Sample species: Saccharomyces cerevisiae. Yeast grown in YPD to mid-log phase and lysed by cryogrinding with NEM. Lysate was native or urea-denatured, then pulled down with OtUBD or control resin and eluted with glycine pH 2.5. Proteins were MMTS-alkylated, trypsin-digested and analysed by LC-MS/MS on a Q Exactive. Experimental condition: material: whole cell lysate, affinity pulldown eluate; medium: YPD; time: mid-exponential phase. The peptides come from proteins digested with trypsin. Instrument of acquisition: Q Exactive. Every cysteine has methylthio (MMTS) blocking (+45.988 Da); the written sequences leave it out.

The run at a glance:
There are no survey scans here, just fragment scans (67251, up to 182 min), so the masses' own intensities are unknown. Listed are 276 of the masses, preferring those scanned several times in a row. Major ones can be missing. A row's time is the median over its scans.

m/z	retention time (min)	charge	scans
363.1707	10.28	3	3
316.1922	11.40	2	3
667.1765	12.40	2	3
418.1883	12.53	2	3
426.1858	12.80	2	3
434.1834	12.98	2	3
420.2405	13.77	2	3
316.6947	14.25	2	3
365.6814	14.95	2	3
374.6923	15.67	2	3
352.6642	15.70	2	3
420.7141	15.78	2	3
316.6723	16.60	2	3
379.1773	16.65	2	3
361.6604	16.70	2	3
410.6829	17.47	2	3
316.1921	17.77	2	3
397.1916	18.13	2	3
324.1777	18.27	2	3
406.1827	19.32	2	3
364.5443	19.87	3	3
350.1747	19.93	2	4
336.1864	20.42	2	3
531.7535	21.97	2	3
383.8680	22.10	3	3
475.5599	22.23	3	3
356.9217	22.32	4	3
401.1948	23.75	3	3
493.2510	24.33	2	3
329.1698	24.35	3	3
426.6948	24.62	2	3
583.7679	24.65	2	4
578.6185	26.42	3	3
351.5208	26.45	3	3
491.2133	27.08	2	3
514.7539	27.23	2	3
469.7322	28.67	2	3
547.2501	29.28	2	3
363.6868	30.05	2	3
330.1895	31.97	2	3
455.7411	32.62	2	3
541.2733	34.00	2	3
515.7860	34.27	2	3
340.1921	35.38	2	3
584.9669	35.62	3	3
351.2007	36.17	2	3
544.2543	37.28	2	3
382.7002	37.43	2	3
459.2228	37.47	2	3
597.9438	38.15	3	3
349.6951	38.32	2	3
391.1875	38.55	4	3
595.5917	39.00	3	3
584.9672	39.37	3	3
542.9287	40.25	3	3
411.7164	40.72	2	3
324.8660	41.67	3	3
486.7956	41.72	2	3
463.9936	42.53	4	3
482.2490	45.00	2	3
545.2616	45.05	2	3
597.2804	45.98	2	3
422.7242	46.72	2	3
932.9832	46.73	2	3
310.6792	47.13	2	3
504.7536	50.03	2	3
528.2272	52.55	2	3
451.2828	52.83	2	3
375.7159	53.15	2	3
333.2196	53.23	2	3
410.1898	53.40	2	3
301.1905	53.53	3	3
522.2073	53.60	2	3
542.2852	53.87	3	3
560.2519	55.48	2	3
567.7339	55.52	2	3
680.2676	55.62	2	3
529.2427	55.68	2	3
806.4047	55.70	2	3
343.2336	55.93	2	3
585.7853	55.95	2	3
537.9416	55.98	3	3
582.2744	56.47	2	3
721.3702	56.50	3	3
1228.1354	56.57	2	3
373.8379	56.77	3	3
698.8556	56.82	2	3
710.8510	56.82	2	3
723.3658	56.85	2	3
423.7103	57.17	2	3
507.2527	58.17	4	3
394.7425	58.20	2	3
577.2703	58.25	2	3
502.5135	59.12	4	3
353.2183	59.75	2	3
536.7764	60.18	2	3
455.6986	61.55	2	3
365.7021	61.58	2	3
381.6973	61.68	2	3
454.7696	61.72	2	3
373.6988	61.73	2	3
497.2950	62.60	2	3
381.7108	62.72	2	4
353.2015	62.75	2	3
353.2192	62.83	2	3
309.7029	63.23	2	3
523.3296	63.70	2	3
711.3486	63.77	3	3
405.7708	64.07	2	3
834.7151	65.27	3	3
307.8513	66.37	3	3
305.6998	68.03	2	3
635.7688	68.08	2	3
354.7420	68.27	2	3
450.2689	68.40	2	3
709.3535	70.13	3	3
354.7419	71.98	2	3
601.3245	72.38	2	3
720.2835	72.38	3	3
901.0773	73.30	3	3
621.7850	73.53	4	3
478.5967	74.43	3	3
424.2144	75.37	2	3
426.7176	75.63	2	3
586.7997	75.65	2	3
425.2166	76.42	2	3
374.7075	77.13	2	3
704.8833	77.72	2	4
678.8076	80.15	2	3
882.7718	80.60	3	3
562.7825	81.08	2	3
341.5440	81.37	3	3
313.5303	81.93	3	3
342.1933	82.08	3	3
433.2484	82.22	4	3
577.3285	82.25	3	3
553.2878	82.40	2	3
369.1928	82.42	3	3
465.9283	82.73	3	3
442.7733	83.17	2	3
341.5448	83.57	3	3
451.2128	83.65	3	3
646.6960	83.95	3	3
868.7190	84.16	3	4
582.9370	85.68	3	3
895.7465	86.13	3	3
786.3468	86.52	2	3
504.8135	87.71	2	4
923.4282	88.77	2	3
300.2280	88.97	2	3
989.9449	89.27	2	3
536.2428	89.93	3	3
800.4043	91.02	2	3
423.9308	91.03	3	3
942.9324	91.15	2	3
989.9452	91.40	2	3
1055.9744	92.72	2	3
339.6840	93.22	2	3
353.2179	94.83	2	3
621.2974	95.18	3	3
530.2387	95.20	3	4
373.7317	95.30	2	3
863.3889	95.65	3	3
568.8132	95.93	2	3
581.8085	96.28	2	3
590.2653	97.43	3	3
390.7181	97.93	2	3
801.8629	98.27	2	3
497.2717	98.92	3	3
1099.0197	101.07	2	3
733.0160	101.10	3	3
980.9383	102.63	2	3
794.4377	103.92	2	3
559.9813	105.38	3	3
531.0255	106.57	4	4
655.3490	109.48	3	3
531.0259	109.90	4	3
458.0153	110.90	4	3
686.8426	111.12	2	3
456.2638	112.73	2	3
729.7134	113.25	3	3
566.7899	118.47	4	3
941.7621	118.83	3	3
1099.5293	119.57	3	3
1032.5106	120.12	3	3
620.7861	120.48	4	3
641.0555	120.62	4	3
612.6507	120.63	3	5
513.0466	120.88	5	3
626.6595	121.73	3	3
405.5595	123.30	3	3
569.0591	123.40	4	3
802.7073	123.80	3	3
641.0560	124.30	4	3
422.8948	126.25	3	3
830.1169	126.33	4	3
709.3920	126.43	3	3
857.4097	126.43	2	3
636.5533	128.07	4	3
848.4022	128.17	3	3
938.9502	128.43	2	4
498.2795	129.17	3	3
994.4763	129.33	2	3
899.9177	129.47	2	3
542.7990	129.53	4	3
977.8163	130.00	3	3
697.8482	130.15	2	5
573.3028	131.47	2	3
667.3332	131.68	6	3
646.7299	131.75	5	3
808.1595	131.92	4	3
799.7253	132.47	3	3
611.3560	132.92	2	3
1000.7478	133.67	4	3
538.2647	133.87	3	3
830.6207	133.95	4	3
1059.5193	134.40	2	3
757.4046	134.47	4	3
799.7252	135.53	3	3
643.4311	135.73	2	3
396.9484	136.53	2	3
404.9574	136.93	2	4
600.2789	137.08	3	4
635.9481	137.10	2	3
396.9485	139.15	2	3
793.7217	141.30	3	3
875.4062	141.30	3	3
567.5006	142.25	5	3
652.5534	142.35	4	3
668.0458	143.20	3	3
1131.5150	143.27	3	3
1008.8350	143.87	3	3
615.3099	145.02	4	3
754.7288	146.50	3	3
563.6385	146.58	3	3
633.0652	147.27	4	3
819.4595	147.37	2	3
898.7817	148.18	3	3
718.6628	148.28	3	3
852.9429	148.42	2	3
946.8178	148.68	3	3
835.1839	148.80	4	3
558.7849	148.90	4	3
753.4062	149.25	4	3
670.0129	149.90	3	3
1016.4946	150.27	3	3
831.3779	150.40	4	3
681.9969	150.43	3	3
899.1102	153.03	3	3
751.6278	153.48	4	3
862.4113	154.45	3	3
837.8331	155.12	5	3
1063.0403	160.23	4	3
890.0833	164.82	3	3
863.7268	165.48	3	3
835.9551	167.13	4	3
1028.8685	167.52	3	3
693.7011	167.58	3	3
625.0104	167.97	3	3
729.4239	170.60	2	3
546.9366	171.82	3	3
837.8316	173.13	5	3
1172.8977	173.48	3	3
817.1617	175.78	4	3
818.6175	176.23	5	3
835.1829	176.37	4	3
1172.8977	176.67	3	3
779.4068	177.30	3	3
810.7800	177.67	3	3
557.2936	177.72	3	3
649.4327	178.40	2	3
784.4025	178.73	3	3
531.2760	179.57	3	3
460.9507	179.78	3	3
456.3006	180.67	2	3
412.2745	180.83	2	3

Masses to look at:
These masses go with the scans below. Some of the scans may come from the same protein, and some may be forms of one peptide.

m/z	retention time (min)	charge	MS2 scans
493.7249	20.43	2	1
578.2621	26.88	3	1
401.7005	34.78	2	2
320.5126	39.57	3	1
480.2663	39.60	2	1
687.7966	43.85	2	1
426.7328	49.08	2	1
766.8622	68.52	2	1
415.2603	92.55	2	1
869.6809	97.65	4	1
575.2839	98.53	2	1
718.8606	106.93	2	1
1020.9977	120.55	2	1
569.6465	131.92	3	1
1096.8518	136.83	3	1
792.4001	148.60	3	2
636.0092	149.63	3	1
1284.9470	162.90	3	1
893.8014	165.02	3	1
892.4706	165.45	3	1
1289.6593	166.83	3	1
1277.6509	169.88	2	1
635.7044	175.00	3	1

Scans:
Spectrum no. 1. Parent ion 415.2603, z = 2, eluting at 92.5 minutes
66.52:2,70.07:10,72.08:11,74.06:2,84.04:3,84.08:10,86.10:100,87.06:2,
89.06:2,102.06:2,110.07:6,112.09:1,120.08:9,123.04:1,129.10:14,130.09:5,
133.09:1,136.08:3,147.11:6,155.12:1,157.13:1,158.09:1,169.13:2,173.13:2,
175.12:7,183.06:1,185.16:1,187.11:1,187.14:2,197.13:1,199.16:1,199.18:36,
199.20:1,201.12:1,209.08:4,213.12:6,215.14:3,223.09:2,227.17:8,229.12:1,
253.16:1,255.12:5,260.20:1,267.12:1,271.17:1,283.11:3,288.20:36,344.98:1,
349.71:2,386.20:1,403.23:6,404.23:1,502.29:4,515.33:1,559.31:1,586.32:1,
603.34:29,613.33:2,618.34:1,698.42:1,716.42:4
Proposed sequence: LLTVDLR [99%]
Ion assignments: 72.08 [V immonium] | 74.06 [T immonium] | 86.10 [L/I immonium] | 112.09 [R-NH3 immonium] | 158.09 [y(1)-NH3] | 173.13 [internal TV-CO] | 175.12 [y(1)] | 187.14 [internal LT-CO] | 197.13 [internal LT-H2O] | 199.18 [a(2)] | 201.12 [internal TV] | 215.14 [internal LT] | 227.17 [b(2)] | 229.12 [internal DL] | 271.17 [y(2)-NH3] | 288.20 [y(2)] | 349.71 [y(6)-H2O^2+] | 386.20 [y(3)-NH3] | 403.23 [y(3)] | 502.29 [y(4)] | 586.32 [y(5)-NH3] | 603.34 [y(5)] | 698.42 [y(6)-H2O] | 716.42 [y(6)]

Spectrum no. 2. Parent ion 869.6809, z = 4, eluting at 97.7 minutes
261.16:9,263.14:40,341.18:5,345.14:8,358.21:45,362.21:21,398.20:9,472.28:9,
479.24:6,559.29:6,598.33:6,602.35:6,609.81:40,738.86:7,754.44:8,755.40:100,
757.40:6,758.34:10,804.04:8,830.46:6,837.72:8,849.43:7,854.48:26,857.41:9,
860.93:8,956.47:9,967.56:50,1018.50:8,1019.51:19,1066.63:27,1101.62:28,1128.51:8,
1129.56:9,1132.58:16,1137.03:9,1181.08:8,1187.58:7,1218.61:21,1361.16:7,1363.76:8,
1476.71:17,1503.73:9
Proposed sequence: YVVVHRPHDDPSFYDTDASAHVLVPVSNPNK [90%]
Ion assignments: 261.16 [y(2)] | 263.14 [b(2)] | 341.18 [y(3)-NH3] | 345.14 [internal DASA] | 358.21 [y(3)] | 362.21 [b(3)] | 398.20 [internal PVSN] | 559.29 [y(5)] | 598.33 [b(5)] | 602.35 [y(11)^2+] | 609.81 [b(10)^2+] | 754.44 [b(6)] | 755.40 [y(7)] | 758.34 [b(20)^3+] | 804.04 [b(21)^3+] | 854.48 [y(8)] | 967.56 [y(9)] | 1066.63 [y(10)] | 1128.51 [b(20)-NH3^2+] | 1129.56 [y(21)^2+] | 1137.03 [b(20)^2+] | 1218.61 [b(10)] | 1361.16 [b(24)^2+]

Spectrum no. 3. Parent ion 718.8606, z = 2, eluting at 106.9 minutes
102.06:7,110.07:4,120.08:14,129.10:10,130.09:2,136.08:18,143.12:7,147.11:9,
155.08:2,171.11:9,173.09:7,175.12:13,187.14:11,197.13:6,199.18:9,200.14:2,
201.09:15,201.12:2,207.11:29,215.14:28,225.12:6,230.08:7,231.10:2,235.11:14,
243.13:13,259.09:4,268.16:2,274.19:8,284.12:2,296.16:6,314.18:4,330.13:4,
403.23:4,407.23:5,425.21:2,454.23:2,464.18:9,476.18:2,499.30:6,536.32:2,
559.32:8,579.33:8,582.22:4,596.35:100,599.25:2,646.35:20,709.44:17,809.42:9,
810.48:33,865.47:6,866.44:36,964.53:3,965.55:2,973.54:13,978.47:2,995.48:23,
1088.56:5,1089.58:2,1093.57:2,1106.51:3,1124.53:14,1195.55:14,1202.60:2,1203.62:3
Proposed sequence: SFNDYTLPPNIR [99%]
Ion assignments: 120.08 [F immonium] | 136.08 [Y immonium] | 175.12 [y(1)] | 187.14 [internal TL-CO] | 197.13 [internal TL-H2O] | 207.11 [a(2)] | 215.14 [internal TL] | 230.08 [internal ND] | 235.11 [b(2)] | 464.18 [b(4)] | 499.30 [y(4)] | 579.33 [y(5)-NH3] | 596.35 [y(5)] | 709.44 [y(6)] | 810.48 [y(7)] | 973.54 [y(8)] | 1088.56 [y(9)]

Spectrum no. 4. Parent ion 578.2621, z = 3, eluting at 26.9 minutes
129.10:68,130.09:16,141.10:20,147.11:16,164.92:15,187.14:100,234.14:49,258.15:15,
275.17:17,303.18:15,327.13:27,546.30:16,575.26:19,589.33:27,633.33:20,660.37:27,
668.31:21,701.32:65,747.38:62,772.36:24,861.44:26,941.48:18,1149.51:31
Proposed sequence: APNDSVGETDNSENRK [90%]
Ion assignments: 129.10 [y(1)-H2O] | 130.09 [y(1)-NH3] | 141.10 [a(2)] | 147.11 [y(1)] | 327.13 [internal PND] | 546.30 [y(4)] | 575.26 [y(10)^2+] | 633.33 [y(5)] | 668.31 [y(12)^2+] | 747.38 [y(6)] | 1149.51 [y(10)]

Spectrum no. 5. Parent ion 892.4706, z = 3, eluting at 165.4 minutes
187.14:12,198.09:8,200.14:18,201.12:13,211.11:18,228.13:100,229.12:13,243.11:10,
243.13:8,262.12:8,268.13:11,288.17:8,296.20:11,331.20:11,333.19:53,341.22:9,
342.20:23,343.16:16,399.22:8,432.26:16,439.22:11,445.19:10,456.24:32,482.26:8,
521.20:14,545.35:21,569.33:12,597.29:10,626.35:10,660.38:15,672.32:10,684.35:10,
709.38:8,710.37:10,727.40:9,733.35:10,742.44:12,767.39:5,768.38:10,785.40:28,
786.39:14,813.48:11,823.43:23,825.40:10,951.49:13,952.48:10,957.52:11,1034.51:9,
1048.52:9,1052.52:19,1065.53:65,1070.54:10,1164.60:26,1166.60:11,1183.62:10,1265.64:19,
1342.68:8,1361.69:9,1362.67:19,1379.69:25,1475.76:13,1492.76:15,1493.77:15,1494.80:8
Proposed sequence: LNIDLDTPTSILNTVNQYDLVWK [99%]
Ion assignments: 200.14 [a(2)] | 201.12 [internal SI] | 211.11 [b(2)-NH3] | 228.13 [b(2)] | 229.12 [internal ID] | 243.11 [internal NQ] | 333.19 [y(2)] | 341.22 [b(3)] | 342.20 [internal IDL] | 343.16 [internal NID] | 399.22 [internal PTSI] | 432.26 [y(3)] | 439.22 [b(4)-NH3] | 445.19 [internal DLDT] | 456.24 [b(4)] | 521.20 [internal NQYD] | 545.35 [y(4)] | 569.33 [b(5)] | 626.35 [internal PTSILN] | 684.35 [b(6)] | 767.39 [b(7)-H2O] | 768.38 [b(7)-NH3] | 785.40 [b(7)] | 823.43 [y(6)] | 951.49 [y(7)] | 1052.52 [b(10)-H2O] | 1065.53 [y(8)] | 1070.54 [b(10)] | 1164.60 [y(9)] | 1166.60 [b(11)-NH3] | 1183.62 [b(11)] | 1265.64 [y(10)] | 1361.69 [y(11)-H2O] | 1362.67 [y(11)-NH3] | 1379.69 [y(11)] | 1475.76 [y(12)-NH3] | 1492.76 [y(12)] | 1493.77 [b(14)-H2O]

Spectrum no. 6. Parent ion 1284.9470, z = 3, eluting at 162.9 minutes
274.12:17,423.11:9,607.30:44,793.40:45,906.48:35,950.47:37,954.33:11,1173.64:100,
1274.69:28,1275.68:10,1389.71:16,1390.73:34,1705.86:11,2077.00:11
Proposed sequence: SWCWYEAIPHISNSSNIIDSIDTPGIISVSGTGSAK picked at isotope +1 [55%]
Ion assignments: 274.12 [b(2)] | 423.11 [b(3)] | 607.30 [y(7)] | 793.40 [y(9)] | 906.48 [y(10)] | 954.33 [b(7)-H2O] | 1173.64 [y(13)] | 1274.69 [y(14)] | 1389.71 [y(15)]

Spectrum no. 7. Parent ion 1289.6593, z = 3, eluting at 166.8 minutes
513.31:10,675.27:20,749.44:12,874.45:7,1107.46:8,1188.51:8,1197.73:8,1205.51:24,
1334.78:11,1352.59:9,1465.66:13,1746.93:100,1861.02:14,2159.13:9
Proposed sequence: YPGEGGNPGYNVFINDSLILPSDNPLNFLHVQPLR [60%]
Ion assignments: 513.31 [y(4)] | 675.27 [b(7)] | 749.44 [y(6)] | 1205.51 [b(12)] | 1352.59 [b(13)] | 1465.66 [b(14)] | 1746.93 [y(15)]

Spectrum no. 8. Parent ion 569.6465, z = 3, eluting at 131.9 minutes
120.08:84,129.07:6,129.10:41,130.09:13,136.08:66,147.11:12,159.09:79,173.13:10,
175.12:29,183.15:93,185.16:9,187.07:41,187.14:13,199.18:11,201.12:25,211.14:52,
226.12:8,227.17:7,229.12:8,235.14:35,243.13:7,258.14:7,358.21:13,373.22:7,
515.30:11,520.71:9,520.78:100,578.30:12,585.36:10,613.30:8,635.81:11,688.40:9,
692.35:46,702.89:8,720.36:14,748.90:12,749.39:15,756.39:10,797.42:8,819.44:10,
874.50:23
Proposed sequence: IPIIDDPELWPSRR [99%]
Ion assignments: 159.09 [W immonium] | 175.12 [y(1)] | 183.15 [a(2)] | 199.18 [internal II-CO] | 201.12 [internal ID-CO] | 211.14 [b(2)] | 227.17 [internal II] | 229.12 [internal ID] | 243.13 [internal EL] | 515.30 [y(4)] | 520.78 [y(8)^2+] | 578.30 [y(9)^2+] | 635.81 [y(10)^2+] | 692.35 [y(11)^2+] | 748.90 [y(12)^2+] | 797.42 [y(13)^2+]

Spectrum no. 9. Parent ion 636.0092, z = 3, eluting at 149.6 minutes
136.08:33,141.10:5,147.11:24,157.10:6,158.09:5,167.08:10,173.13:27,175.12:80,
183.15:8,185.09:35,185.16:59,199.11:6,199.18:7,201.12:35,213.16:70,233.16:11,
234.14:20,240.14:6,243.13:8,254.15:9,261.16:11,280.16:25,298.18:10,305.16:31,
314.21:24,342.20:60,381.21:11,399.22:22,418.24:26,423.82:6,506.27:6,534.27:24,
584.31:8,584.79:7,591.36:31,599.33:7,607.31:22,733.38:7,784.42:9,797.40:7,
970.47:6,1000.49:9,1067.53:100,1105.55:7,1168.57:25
Proposed sequence: VLEVPSITPGELHDLMR [99%]
Ion assignments: 157.10 [internal PS-CO] | 158.09 [y(1)-NH3] | 167.08 [internal PS-H2O] | 173.13 [internal SI-CO] | 175.12 [y(1)] | 185.09 [internal PS] | 185.16 [a(2)] | 199.11 [internal TP] | 201.12 [internal SI] | 213.16 [b(2)] | 243.13 [internal LE] | 280.16 [internal PSI-H2O] | 298.18 [internal PSI] | 314.21 [a(3)] | 342.20 [b(3)] | 399.22 [internal PSIT] | 534.27 [y(4)] | 584.79 [y(10)^2+] | 733.38 [y(13)^2+] | 970.47 [y(8)] | 1067.53 [y(9)] | 1168.57 [y(10)]

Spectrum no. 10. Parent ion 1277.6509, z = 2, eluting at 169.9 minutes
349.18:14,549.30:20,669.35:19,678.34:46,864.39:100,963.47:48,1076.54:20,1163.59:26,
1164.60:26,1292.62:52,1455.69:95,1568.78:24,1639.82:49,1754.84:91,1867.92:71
Proposed sequence: VSVSGGSLIDALYESLVADESLSSR [99%]
Ion assignments: 349.18 [y(3)] | 549.30 [y(5)] | 669.35 [b(8)-H2O] | 678.34 [y(6)] | 864.39 [y(8)] | 963.47 [y(9)] | 1163.59 [y(11)] | 1164.60 [y(11) isotope] | 1292.62 [y(12)] | 1455.69 [y(13)] | 1568.78 [y(14)] | 1639.82 [y(15)] | 1754.84 [y(16)] | 1867.92 [y(17)]

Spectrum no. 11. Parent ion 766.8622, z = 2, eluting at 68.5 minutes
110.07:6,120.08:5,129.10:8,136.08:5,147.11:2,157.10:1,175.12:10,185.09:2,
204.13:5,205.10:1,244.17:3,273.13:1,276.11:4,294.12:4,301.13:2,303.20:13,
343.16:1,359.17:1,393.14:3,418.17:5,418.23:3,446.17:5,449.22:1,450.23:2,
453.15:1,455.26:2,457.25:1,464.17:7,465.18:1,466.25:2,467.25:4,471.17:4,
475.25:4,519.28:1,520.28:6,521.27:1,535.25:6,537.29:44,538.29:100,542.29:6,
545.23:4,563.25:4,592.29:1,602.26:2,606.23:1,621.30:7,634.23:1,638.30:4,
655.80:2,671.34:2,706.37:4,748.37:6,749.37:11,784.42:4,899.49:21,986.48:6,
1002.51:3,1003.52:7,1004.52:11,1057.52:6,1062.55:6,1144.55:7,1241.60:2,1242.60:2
Proposed sequence: FGSPSASDIESPNPK [90%]
Ion assignments: 120.08 [F immonium] | 129.10 [y(1)-H2O] | 147.11 [y(1)] | 205.10 [b(2)] | 244.17 [y(2)] | 450.23 [y(8)^2+] | 455.26 [y(4)] | 542.29 [y(5)] | 621.30 [y(12)^2+] | 671.34 [y(6)] | 784.42 [y(7)] | 986.48 [y(9)] | 1057.52 [y(10)] | 1144.55 [y(11)] | 1241.60 [y(12)] | 1242.60 [y(12) isotope]

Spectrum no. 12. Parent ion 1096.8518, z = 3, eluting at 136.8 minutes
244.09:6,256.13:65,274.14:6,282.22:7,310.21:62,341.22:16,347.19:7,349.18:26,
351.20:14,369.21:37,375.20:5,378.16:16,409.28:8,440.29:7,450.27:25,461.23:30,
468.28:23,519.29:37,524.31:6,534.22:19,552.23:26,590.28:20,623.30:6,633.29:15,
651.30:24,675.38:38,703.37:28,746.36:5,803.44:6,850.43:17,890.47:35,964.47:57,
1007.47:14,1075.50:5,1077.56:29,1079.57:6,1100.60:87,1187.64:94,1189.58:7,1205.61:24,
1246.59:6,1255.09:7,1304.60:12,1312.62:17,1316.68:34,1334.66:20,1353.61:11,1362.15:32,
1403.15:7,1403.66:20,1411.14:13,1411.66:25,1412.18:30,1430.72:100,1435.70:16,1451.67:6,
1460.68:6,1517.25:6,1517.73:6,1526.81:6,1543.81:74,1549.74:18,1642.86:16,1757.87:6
Proposed sequence: SAPIVVDDNTRYS(ph)QLNTEQINFLENEAK [85%]; else SAPIVVDDNT(ph)RYSQLNTEQINFLENEAK [10%]
Ion assignments (first sequence): 256.13 [b(3)] | 310.21 [internal PIV] | 341.22 [a(4)] | 347.19 [y(3)] | 351.20 [b(4)-H2O] | 369.21 [b(4)] | 375.20 [internal INF] | 409.28 [internal PIVV] | 440.29 [a(5)] | 450.27 [b(5)-H2O] | 461.23 [y(4)] | 468.28 [b(5)] | 524.31 [internal PIVVD] | 590.28 [y(5)] | 703.37 [y(6)] | 850.43 [y(7)] | 964.47 [y(8)] | 1077.56 [y(9)] | 1205.61 [y(10)] | 1255.09 [y(21)-H3PO4^2+] | 1312.62 [y(22)-H3PO4^2+] | 1334.66 [y(11)] | 1362.15 [y(23)-H3PO4^2+] | 1411.14 [y(23)^2+] | 1435.70 [y(12)] | 1451.67 [y(24)-H2O^2+] | 1460.68 [y(24)^2+] | 1549.74 [y(13)]

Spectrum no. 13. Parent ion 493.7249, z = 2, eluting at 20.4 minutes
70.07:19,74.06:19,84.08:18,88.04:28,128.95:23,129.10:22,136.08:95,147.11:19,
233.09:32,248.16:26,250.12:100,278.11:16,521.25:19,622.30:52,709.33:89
Proposed sequence: NYSTGSETK [99%]
Ion assignments: 74.06 [T immonium] | 84.08 [K-NH3 immonium] | 129.10 [y(1)-H2O] | 136.08 [Y immonium] | 147.11 [y(1)] | 248.16 [y(2)] | 250.12 [a(2)] | 278.11 [b(2)] | 521.25 [y(5)] | 622.30 [y(6)] | 709.33 [y(7)]

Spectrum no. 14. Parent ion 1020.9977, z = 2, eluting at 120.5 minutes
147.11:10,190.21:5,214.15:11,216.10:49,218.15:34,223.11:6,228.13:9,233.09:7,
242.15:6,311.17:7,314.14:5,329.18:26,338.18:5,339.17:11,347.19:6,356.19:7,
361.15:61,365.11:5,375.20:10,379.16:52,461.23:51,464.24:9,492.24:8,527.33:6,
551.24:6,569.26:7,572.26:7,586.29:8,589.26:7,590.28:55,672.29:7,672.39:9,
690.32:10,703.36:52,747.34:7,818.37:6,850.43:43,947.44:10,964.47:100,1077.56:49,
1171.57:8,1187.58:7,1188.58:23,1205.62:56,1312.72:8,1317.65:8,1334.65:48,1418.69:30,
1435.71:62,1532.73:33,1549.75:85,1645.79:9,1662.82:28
Relative to scan 12, this peptide measures about 1247.55 Da lighter. Recurring here: that scan's y(6), y(7), y(8), y(9), y(10), y(11), y(12) and y(13).
Proposed sequence: YSQLNTEQINFLENEAK [99%]
Ion assignments: 147.11 [y(1)] | 214.15 [internal QL-CO] | 216.10 [internal SQ] | 218.15 [y(2)] | 223.11 [a(2)] | 228.13 [internal LN] | 233.09 [b(2)-H2O] | 242.15 [internal QL] | 329.18 [y(3)-H2O] | 347.19 [y(3)] | 356.19 [internal QLN] | 361.15 [b(3)-H2O] | 375.20 [internal INF] | 379.16 [b(3)] | 461.23 [y(4)] | 492.24 [b(4)] | 572.26 [y(5)-H2O] | 589.26 [b(5)-NH3] | 590.28 [y(5)] | 690.32 [b(6)-NH3] | 703.36 [y(6)] | 818.37 [b(7)-H2O] | 850.43 [y(7)] | 947.44 [y(8)-NH3] | 964.47 [y(8)] | 1077.56 [y(9)] | 1188.58 [y(10)-NH3] | 1205.62 [y(10)] | 1317.65 [y(11)-NH3] | 1334.65 [y(11)] | 1418.69 [y(12)-NH3] | 1435.71 [y(12)] | 1532.73 [y(13)-NH3] | 1549.75 [y(13)] | 1645.79 [y(14)-NH3] | 1662.82 [y(14)]

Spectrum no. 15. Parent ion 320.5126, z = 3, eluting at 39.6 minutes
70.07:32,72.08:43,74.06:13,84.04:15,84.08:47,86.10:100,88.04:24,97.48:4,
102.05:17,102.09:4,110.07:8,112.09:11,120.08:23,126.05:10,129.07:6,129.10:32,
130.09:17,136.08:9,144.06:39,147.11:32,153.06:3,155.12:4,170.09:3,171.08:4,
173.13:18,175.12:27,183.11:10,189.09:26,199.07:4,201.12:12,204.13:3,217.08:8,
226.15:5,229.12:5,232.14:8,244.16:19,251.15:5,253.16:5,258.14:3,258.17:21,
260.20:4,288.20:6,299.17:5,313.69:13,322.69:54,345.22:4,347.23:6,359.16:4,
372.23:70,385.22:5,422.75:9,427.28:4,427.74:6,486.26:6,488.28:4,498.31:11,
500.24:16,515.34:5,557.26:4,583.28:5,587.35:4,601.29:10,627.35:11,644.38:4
Proposed sequence: DTVEALRR [98%]
Ion assignments: 72.08 [V immonium] | 74.06 [T immonium] | 84.04 [E-H2O immonium] | 86.10 [L/I immonium] | 88.04 [a(1)] | 102.05 [E immonium] | 112.09 [R-NH3 immonium] | 173.13 [internal TV-CO] | 175.12 [y(1)] | 183.11 [internal TV-H2O] | 189.09 [a(2)] | 199.07 [b(2)-H2O] | 201.12 [internal TV] | 217.08 [b(2)] | 229.12 [internal VE] | 258.17 [y(4)^2+] | 313.69 [y(5)-H2O^2+] | 322.69 [y(5)^2+] | 372.23 [y(6)^2+] | 422.75 [y(7)^2+] | 427.28 [y(3)-NH3] | 498.31 [y(4)-NH3] | 515.34 [y(4)] | 627.35 [y(5)-NH3] | 644.38 [y(5)]

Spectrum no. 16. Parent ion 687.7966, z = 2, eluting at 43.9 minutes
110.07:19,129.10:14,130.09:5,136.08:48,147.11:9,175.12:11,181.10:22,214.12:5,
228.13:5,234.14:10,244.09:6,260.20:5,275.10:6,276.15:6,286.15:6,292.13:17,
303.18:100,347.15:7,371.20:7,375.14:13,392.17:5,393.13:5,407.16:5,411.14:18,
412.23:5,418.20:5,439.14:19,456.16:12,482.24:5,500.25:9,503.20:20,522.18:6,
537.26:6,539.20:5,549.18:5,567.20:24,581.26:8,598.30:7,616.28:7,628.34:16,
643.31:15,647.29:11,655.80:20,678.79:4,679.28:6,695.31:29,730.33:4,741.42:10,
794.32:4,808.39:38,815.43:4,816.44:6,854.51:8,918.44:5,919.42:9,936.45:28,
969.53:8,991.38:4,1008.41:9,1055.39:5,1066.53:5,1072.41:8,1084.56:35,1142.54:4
Proposed sequence: M(ox)N(-nh3)GHQLNYDQR [70%]
Ion assignments: 110.07 [H immonium] | 136.08 [Y immonium] | 175.12 [y(1)] | 228.13 [internal LN] | 244.09 [internal DQ] | 286.15 [y(2)-NH3] | 303.18 [y(2)] | 375.14 [b(4)-CH4SO] | 407.16 [internal YDQ] | 411.14 [a(4)] | 418.20 [y(3)] | 439.14 [b(4)] | 503.20 [b(5)-CH4SO] | 537.26 [y(8)^2+] | 539.20 [a(5)] | 549.18 [b(5)-H2O] | 567.20 [b(5)] | 581.26 [y(4)] | 616.28 [b(6)-CH4SO] | 655.80 [precursor-CH4SO^2+] | 678.79 [precursor-H2O^2+] | 679.28 [precursor-NH3^2+] | 695.31 [y(5)] | 730.33 [b(7)-CH4SO] | 794.32 [b(7)] | 808.39 [y(6)] | 918.44 [y(7)-H2O] | 919.42 [y(7)-NH3] | 936.45 [y(7)] | 1008.41 [b(9)-CH4SO] | 1055.39 [b(9)-NH3] | 1072.41 [b(9)]

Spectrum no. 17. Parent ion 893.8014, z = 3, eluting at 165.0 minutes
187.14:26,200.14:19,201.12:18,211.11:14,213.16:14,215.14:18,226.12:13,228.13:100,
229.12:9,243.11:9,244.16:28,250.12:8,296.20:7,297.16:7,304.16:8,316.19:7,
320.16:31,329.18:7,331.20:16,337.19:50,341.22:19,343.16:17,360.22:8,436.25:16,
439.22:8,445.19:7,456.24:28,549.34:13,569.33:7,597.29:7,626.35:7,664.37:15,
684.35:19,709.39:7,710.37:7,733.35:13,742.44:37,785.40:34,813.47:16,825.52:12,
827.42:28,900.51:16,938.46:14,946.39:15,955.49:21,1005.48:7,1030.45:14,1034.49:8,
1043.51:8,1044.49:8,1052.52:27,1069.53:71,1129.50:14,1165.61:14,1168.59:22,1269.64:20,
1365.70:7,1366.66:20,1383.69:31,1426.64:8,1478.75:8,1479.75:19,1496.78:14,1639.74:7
Compared with scan 5, this peptide measures about 3.99 Da heavier. Shared peaks include that scan's b(2), b(3), b(4), b(5), b(6) and b(7). Moved by the same mass: scan 5's y(2) to 337.19, y(3) to 436.25, y(4) to 549.34, y(6) to 827.42, y(7) to 955.49.
Proposed sequence: LNIDLDTPTSILNTVNQYDLVW(kyn)K [90%]
Ion assignments: 200.14 [a(2)] | 201.12 [internal SI] | 211.11 [b(2)-NH3] | 213.16 [internal LV] | 228.13 [b(2)] | 229.12 [internal ID] | 243.11 [internal NQ] | 320.16 [y(2)-NH3] | 329.18 [internal LNT] | 337.19 [y(2)] | 341.22 [b(3)] | 343.16 [internal NID] | 436.25 [y(3)] | 439.22 [b(4)-NH3] | 445.19 [internal DLDT] | 456.24 [b(4)] | 549.34 [y(4)] | 569.33 [b(5)] | 626.35 [internal PTSILN] | 664.37 [y(5)] | 684.35 [b(6)] | 785.40 [b(7)] | 827.42 [y(6)] | 938.46 [y(7)-NH3] | 955.49 [y(7)] | 1052.52 [b(10)-H2O] | 1069.53 [y(8)] | 1165.61 [b(11)-H2O] | 1168.59 [y(9)] | 1269.64 [y(10)] | 1366.66 [y(11)-NH3] | 1383.69 [y(11)] | 1478.75 [y(12)-H2O] | 1479.75 [y(12)-NH3] | 1496.78 [y(12)]

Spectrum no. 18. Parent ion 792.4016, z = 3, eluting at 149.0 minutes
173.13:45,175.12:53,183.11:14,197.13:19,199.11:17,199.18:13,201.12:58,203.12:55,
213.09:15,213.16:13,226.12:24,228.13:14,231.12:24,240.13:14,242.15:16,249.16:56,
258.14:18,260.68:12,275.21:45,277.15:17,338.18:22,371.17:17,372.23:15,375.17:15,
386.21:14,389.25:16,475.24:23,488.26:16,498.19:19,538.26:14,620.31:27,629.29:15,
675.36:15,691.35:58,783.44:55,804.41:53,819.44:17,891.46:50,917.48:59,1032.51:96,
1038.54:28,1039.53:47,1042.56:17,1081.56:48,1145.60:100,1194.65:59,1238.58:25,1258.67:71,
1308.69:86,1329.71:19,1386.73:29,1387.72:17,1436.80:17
Proposed sequence: VMGSLIGDGSAGAIIDLETVHYR picked at isotope +1 [90%]
Ion assignments: 175.12 [y(1)] | 203.12 [a(2)] | 231.12 [b(2)] | 240.13 [internal GSL-H2O] | 242.15 [internal GAI] | 258.14 [internal GSL] | 338.18 [y(2)] | 375.17 [b(4)] | 475.24 [y(3)] | 488.26 [b(5)] | 675.36 [y(5)] | 804.41 [y(6)] | 917.48 [y(7)] | 1032.51 [y(8)] | 1145.60 [y(9)] | 1258.67 [y(10)] | 1329.71 [y(11)] | 1386.73 [y(12)]

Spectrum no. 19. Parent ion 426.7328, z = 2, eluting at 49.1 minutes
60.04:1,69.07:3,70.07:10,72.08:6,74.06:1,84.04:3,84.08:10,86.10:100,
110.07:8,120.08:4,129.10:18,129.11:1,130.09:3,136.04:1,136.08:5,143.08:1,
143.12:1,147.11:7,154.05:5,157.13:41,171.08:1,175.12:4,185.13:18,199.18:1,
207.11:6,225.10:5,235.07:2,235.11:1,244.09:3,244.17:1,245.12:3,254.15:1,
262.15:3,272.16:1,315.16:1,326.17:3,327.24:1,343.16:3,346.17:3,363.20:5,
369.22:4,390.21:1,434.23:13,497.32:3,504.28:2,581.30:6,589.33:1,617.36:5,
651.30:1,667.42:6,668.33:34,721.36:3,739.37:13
Proposed sequence: IASFATSR [99%]
Ion assignments: 60.04 [S immonium] | 74.06 [T immonium] | 86.10 [L/I immonium] | 120.08 [F immonium] | 157.13 [a(2)] | 175.12 [y(1)] | 185.13 [b(2)] | 207.11 [internal SF-CO] | 235.11 [internal SF] | 244.17 [a(3)] | 245.12 [y(2)-NH3] | 254.15 [b(3)-H2O] | 262.15 [y(2)] | 272.16 [b(3)] | 346.17 [y(3)-NH3] | 363.20 [y(3)] | 434.23 [y(4)] | 581.30 [y(5)] | 651.30 [y(6)-NH3] | 668.33 [y(6)] | 721.36 [y(7)-H2O] | 739.37 [y(7)]

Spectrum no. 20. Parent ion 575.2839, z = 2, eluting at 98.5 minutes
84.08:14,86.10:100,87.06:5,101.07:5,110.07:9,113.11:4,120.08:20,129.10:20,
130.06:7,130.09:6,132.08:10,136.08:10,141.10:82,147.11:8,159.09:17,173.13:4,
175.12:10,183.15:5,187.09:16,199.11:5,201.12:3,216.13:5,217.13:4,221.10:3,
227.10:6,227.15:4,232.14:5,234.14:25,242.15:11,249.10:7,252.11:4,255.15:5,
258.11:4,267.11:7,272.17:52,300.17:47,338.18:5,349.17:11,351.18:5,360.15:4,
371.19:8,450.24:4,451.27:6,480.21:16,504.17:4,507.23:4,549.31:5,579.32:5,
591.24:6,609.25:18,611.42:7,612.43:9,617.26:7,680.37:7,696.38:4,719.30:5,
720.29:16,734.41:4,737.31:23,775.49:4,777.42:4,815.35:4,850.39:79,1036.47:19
Proposed sequence: IWLQEMDSK [99%]
Ion assignments: 84.08 [K-NH3 immonium] | 86.10 [L/I immonium] | 101.07 [Q immonium] | 129.10 [y(1)-H2O] | 130.09 [y(1)-NH3] | 147.11 [y(1)] | 159.09 [W immonium] | 216.13 [y(2)-H2O] | 234.14 [y(2)] | 242.15 [internal LQ] | 258.11 [internal QE] | 272.17 [a(2)] | 300.17 [b(2)] | 349.17 [y(3)] | 360.15 [y(6)-H2O^2+] | 371.19 [internal LQE] | 480.21 [y(4)] | 504.17 [internal QEMD] | 591.24 [y(5)-H2O] | 609.25 [y(5)] | 719.30 [y(6)-H2O] | 720.29 [y(6)-NH3] | 737.31 [y(6)] | 850.39 [y(7)] | 1036.47 [y(8)]

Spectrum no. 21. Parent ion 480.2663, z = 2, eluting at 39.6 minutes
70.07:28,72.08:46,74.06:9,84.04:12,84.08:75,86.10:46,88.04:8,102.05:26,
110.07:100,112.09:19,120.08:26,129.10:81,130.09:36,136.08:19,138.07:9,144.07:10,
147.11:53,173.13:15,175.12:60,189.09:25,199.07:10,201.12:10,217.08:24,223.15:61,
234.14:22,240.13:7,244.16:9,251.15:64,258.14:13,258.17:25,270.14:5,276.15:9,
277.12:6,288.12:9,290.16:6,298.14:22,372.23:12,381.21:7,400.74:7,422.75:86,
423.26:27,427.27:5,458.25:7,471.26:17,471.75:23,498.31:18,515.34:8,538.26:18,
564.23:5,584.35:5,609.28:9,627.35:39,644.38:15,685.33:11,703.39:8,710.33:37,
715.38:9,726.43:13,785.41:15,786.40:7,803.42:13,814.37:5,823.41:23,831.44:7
The same neutral mass as scan 15, in a different charge state and at about the same time. Shared peaks include that scan's b(2), y(1), y(4), y(4)^2+, y(5), y(6)^2+ and y(7)^2+.
Proposed sequence: DTVEALRR [99%]
Ion assignments: 72.08 [V immonium] | 74.06 [T immonium] | 84.04 [E-H2O immonium] | 86.10 [L/I immonium] | 88.04 [a(1)] | 102.05 [E immonium] | 112.09 [R-NH3 immonium] | 175.12 [y(1)] | 189.09 [a(2)] | 199.07 [b(2)-H2O] | 217.08 [b(2)] | 258.17 [y(4)^2+] | 298.14 [b(3)-H2O] | 372.23 [y(6)^2+] | 422.75 [y(7)^2+] | 427.27 [y(3)-NH3] | 471.26 [precursor-H2O^2+] | 471.75 [precursor-NH3^2+] | 498.31 [y(4)-NH3] | 515.34 [y(4)] | 627.35 [y(5)-NH3] | 644.38 [y(5)] | 726.43 [y(6)-NH3] | 785.41 [b(7)]

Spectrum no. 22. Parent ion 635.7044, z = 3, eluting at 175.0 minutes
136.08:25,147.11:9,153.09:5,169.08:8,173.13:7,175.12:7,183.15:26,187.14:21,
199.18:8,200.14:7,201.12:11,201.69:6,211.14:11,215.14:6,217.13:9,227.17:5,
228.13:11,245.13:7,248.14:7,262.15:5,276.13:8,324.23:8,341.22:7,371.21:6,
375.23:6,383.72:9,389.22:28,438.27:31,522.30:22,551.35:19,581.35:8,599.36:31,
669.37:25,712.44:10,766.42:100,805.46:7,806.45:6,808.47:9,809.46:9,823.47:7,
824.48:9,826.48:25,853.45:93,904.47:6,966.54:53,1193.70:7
Proposed sequence: QFIPIINLLSPFFISR [99%]
Ion assignments: 173.13 [internal LS-CO] | 175.12 [y(1)] | 183.15 [internal IP-CO] | 199.18 [internal II-CO] | 200.14 [internal IN-CO] | 201.12 [internal LS] | 211.14 [internal IP] | 227.17 [internal II] | 228.13 [internal IN] | 245.13 [y(2)-NH3] | 248.14 [a(2)] | 262.15 [y(2)] | 276.13 [b(2)] | 324.23 [internal IPI] | 341.22 [internal IIN] | 371.21 [b(3)-H2O] | 375.23 [y(3)] | 383.72 [y(6)^2+] | 389.22 [b(3)] | 438.27 [internal PIIN] | 522.30 [y(4)] | 551.35 [internal PIINL] | 581.35 [b(5)-H2O] | 599.36 [b(5)] | 669.37 [y(5)] | 712.44 [b(6)] | 766.42 [y(6)] | 808.47 [b(7)-H2O] | 809.46 [b(7)-NH3] | 826.48 [b(7)] | 853.45 [y(7)] | 966.54 [y(8)]

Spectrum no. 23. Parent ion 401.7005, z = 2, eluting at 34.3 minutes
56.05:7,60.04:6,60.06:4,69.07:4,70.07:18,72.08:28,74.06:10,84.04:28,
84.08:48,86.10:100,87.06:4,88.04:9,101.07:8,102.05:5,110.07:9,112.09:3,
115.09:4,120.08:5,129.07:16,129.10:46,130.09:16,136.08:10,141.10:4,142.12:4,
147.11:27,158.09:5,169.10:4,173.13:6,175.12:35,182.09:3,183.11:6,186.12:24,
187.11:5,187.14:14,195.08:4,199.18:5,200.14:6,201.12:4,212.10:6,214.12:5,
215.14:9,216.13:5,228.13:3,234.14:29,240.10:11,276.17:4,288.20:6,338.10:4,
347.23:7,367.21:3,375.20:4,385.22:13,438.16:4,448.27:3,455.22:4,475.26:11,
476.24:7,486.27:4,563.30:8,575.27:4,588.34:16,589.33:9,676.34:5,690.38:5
Proposed sequence: (pyro)-QQDTLSK [99%]
Ion assignments: 60.04 [S immonium] | 74.06 [T immonium] | 84.04 [a(1)] | 84.08 [K-NH3 immonium] | 86.10 [L/I immonium] | 88.04 [D immonium] | 101.07 [Q immonium] | 129.10 [y(1)-H2O] | 130.09 [y(1)-NH3] | 147.11 [y(1)] | 212.10 [a(2)] | 216.13 [y(2)-H2O] | 234.14 [y(2)] | 240.10 [b(2)] | 338.10 [b(3)-NH3] | 347.23 [y(3)] | 438.16 [b(4)-H2O] | 448.27 [y(4)] | 563.30 [y(5)]

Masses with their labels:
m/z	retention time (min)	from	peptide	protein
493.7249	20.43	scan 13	NYSTGSETK	HSM3
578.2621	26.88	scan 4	APNDSVGETDNSENRK	RAV1
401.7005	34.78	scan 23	(pyro)-QQDTLSK	YMR160W
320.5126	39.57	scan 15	DTVEALRR	YMR160W
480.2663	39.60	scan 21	DTVEALRR	YMR160W
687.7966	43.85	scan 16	M(ox)N(-nh3)GHQLNYDQR (uncertain)	YMR160W, if the peptide is right
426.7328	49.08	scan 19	IASFATSR	YMR160W
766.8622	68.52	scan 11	FGSPSASDIESPNPK	RAV1
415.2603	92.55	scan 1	LLTVDLR	GPB1
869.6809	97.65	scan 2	YVVVHRPHDDPSFYDTDASAHVLVPVSNPNK	LTV1
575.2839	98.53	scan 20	IWLQEMDSK	YMR160W
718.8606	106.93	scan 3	SFNDYTLPPNIR	YMR160W
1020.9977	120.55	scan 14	YSQLNTEQINFLENEAK	YMR160W
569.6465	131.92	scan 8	IPIIDDPELWPSRR	GPB1
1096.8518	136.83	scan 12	SAPIVVDDNTRYS(ph)QLNTEQINFLENEAK (site uncertain)	YMR160W
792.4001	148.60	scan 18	VMGSLIGDGSAGAIIDLETVHYR picked at isotope +1	HSM3
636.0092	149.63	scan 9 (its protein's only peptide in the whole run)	VLEVPSITPGELHDLMR	PPS1 (rests on one peptide)
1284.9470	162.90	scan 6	SWCWYEAIPHISNSSNIIDSIDTPGIISVSGTGSAK picked at isotope +1 (uncertain)	YMR160W, if the peptide is right
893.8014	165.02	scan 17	LNIDLDTPTSILNTVNQYDLVW(kyn)K	YMR160W
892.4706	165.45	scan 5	LNIDLDTPTSILNTVNQYDLVWK	YMR160W
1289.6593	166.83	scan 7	YPGEGGNPGYNVFINDSLILPSDNPLNFLHVQPLR (uncertain)	YMR160W, if the peptide is right
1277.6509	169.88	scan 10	VSVSGGSLIDALYESLVADESLSSR	SOL3
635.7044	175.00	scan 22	QFIPIINLLSPFFISR	YMR160W

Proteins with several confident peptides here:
- Scans 1 and 8: 2 peptides of Guanine nucleotide-binding protein subunit beta 1 (GPB1, Q08886). These scans cover residues 198-204 and 591-604 of its 897 residues.
- Scans 3, 5, 12, 14, 15, 17, 19, 20, 21, 22 and 23: 9 peptides of Uncharacterized protein YMR160W (YMR160W, Q03823). These scans cover residues 90-97, 100-127, 431-437, 567-594, 603-611, 696-718 and 765-772 of its 816 residues. Scans 6, 7 and 16 may belong here too.
- Scans 4 and 11: 2 peptides of Regulator of V-ATPase in vacuolar membrane protein 1 (RAV1, P47104). These scans cover residues 1242-1256 and 1309-1324 of its 1357 residues.
- Scans 13 and 18: 2 peptides of DNA mismatch repair protein HSM3 (HSM3, P38348). These scans cover residues 411-433 and 467-475 of its 480 residues.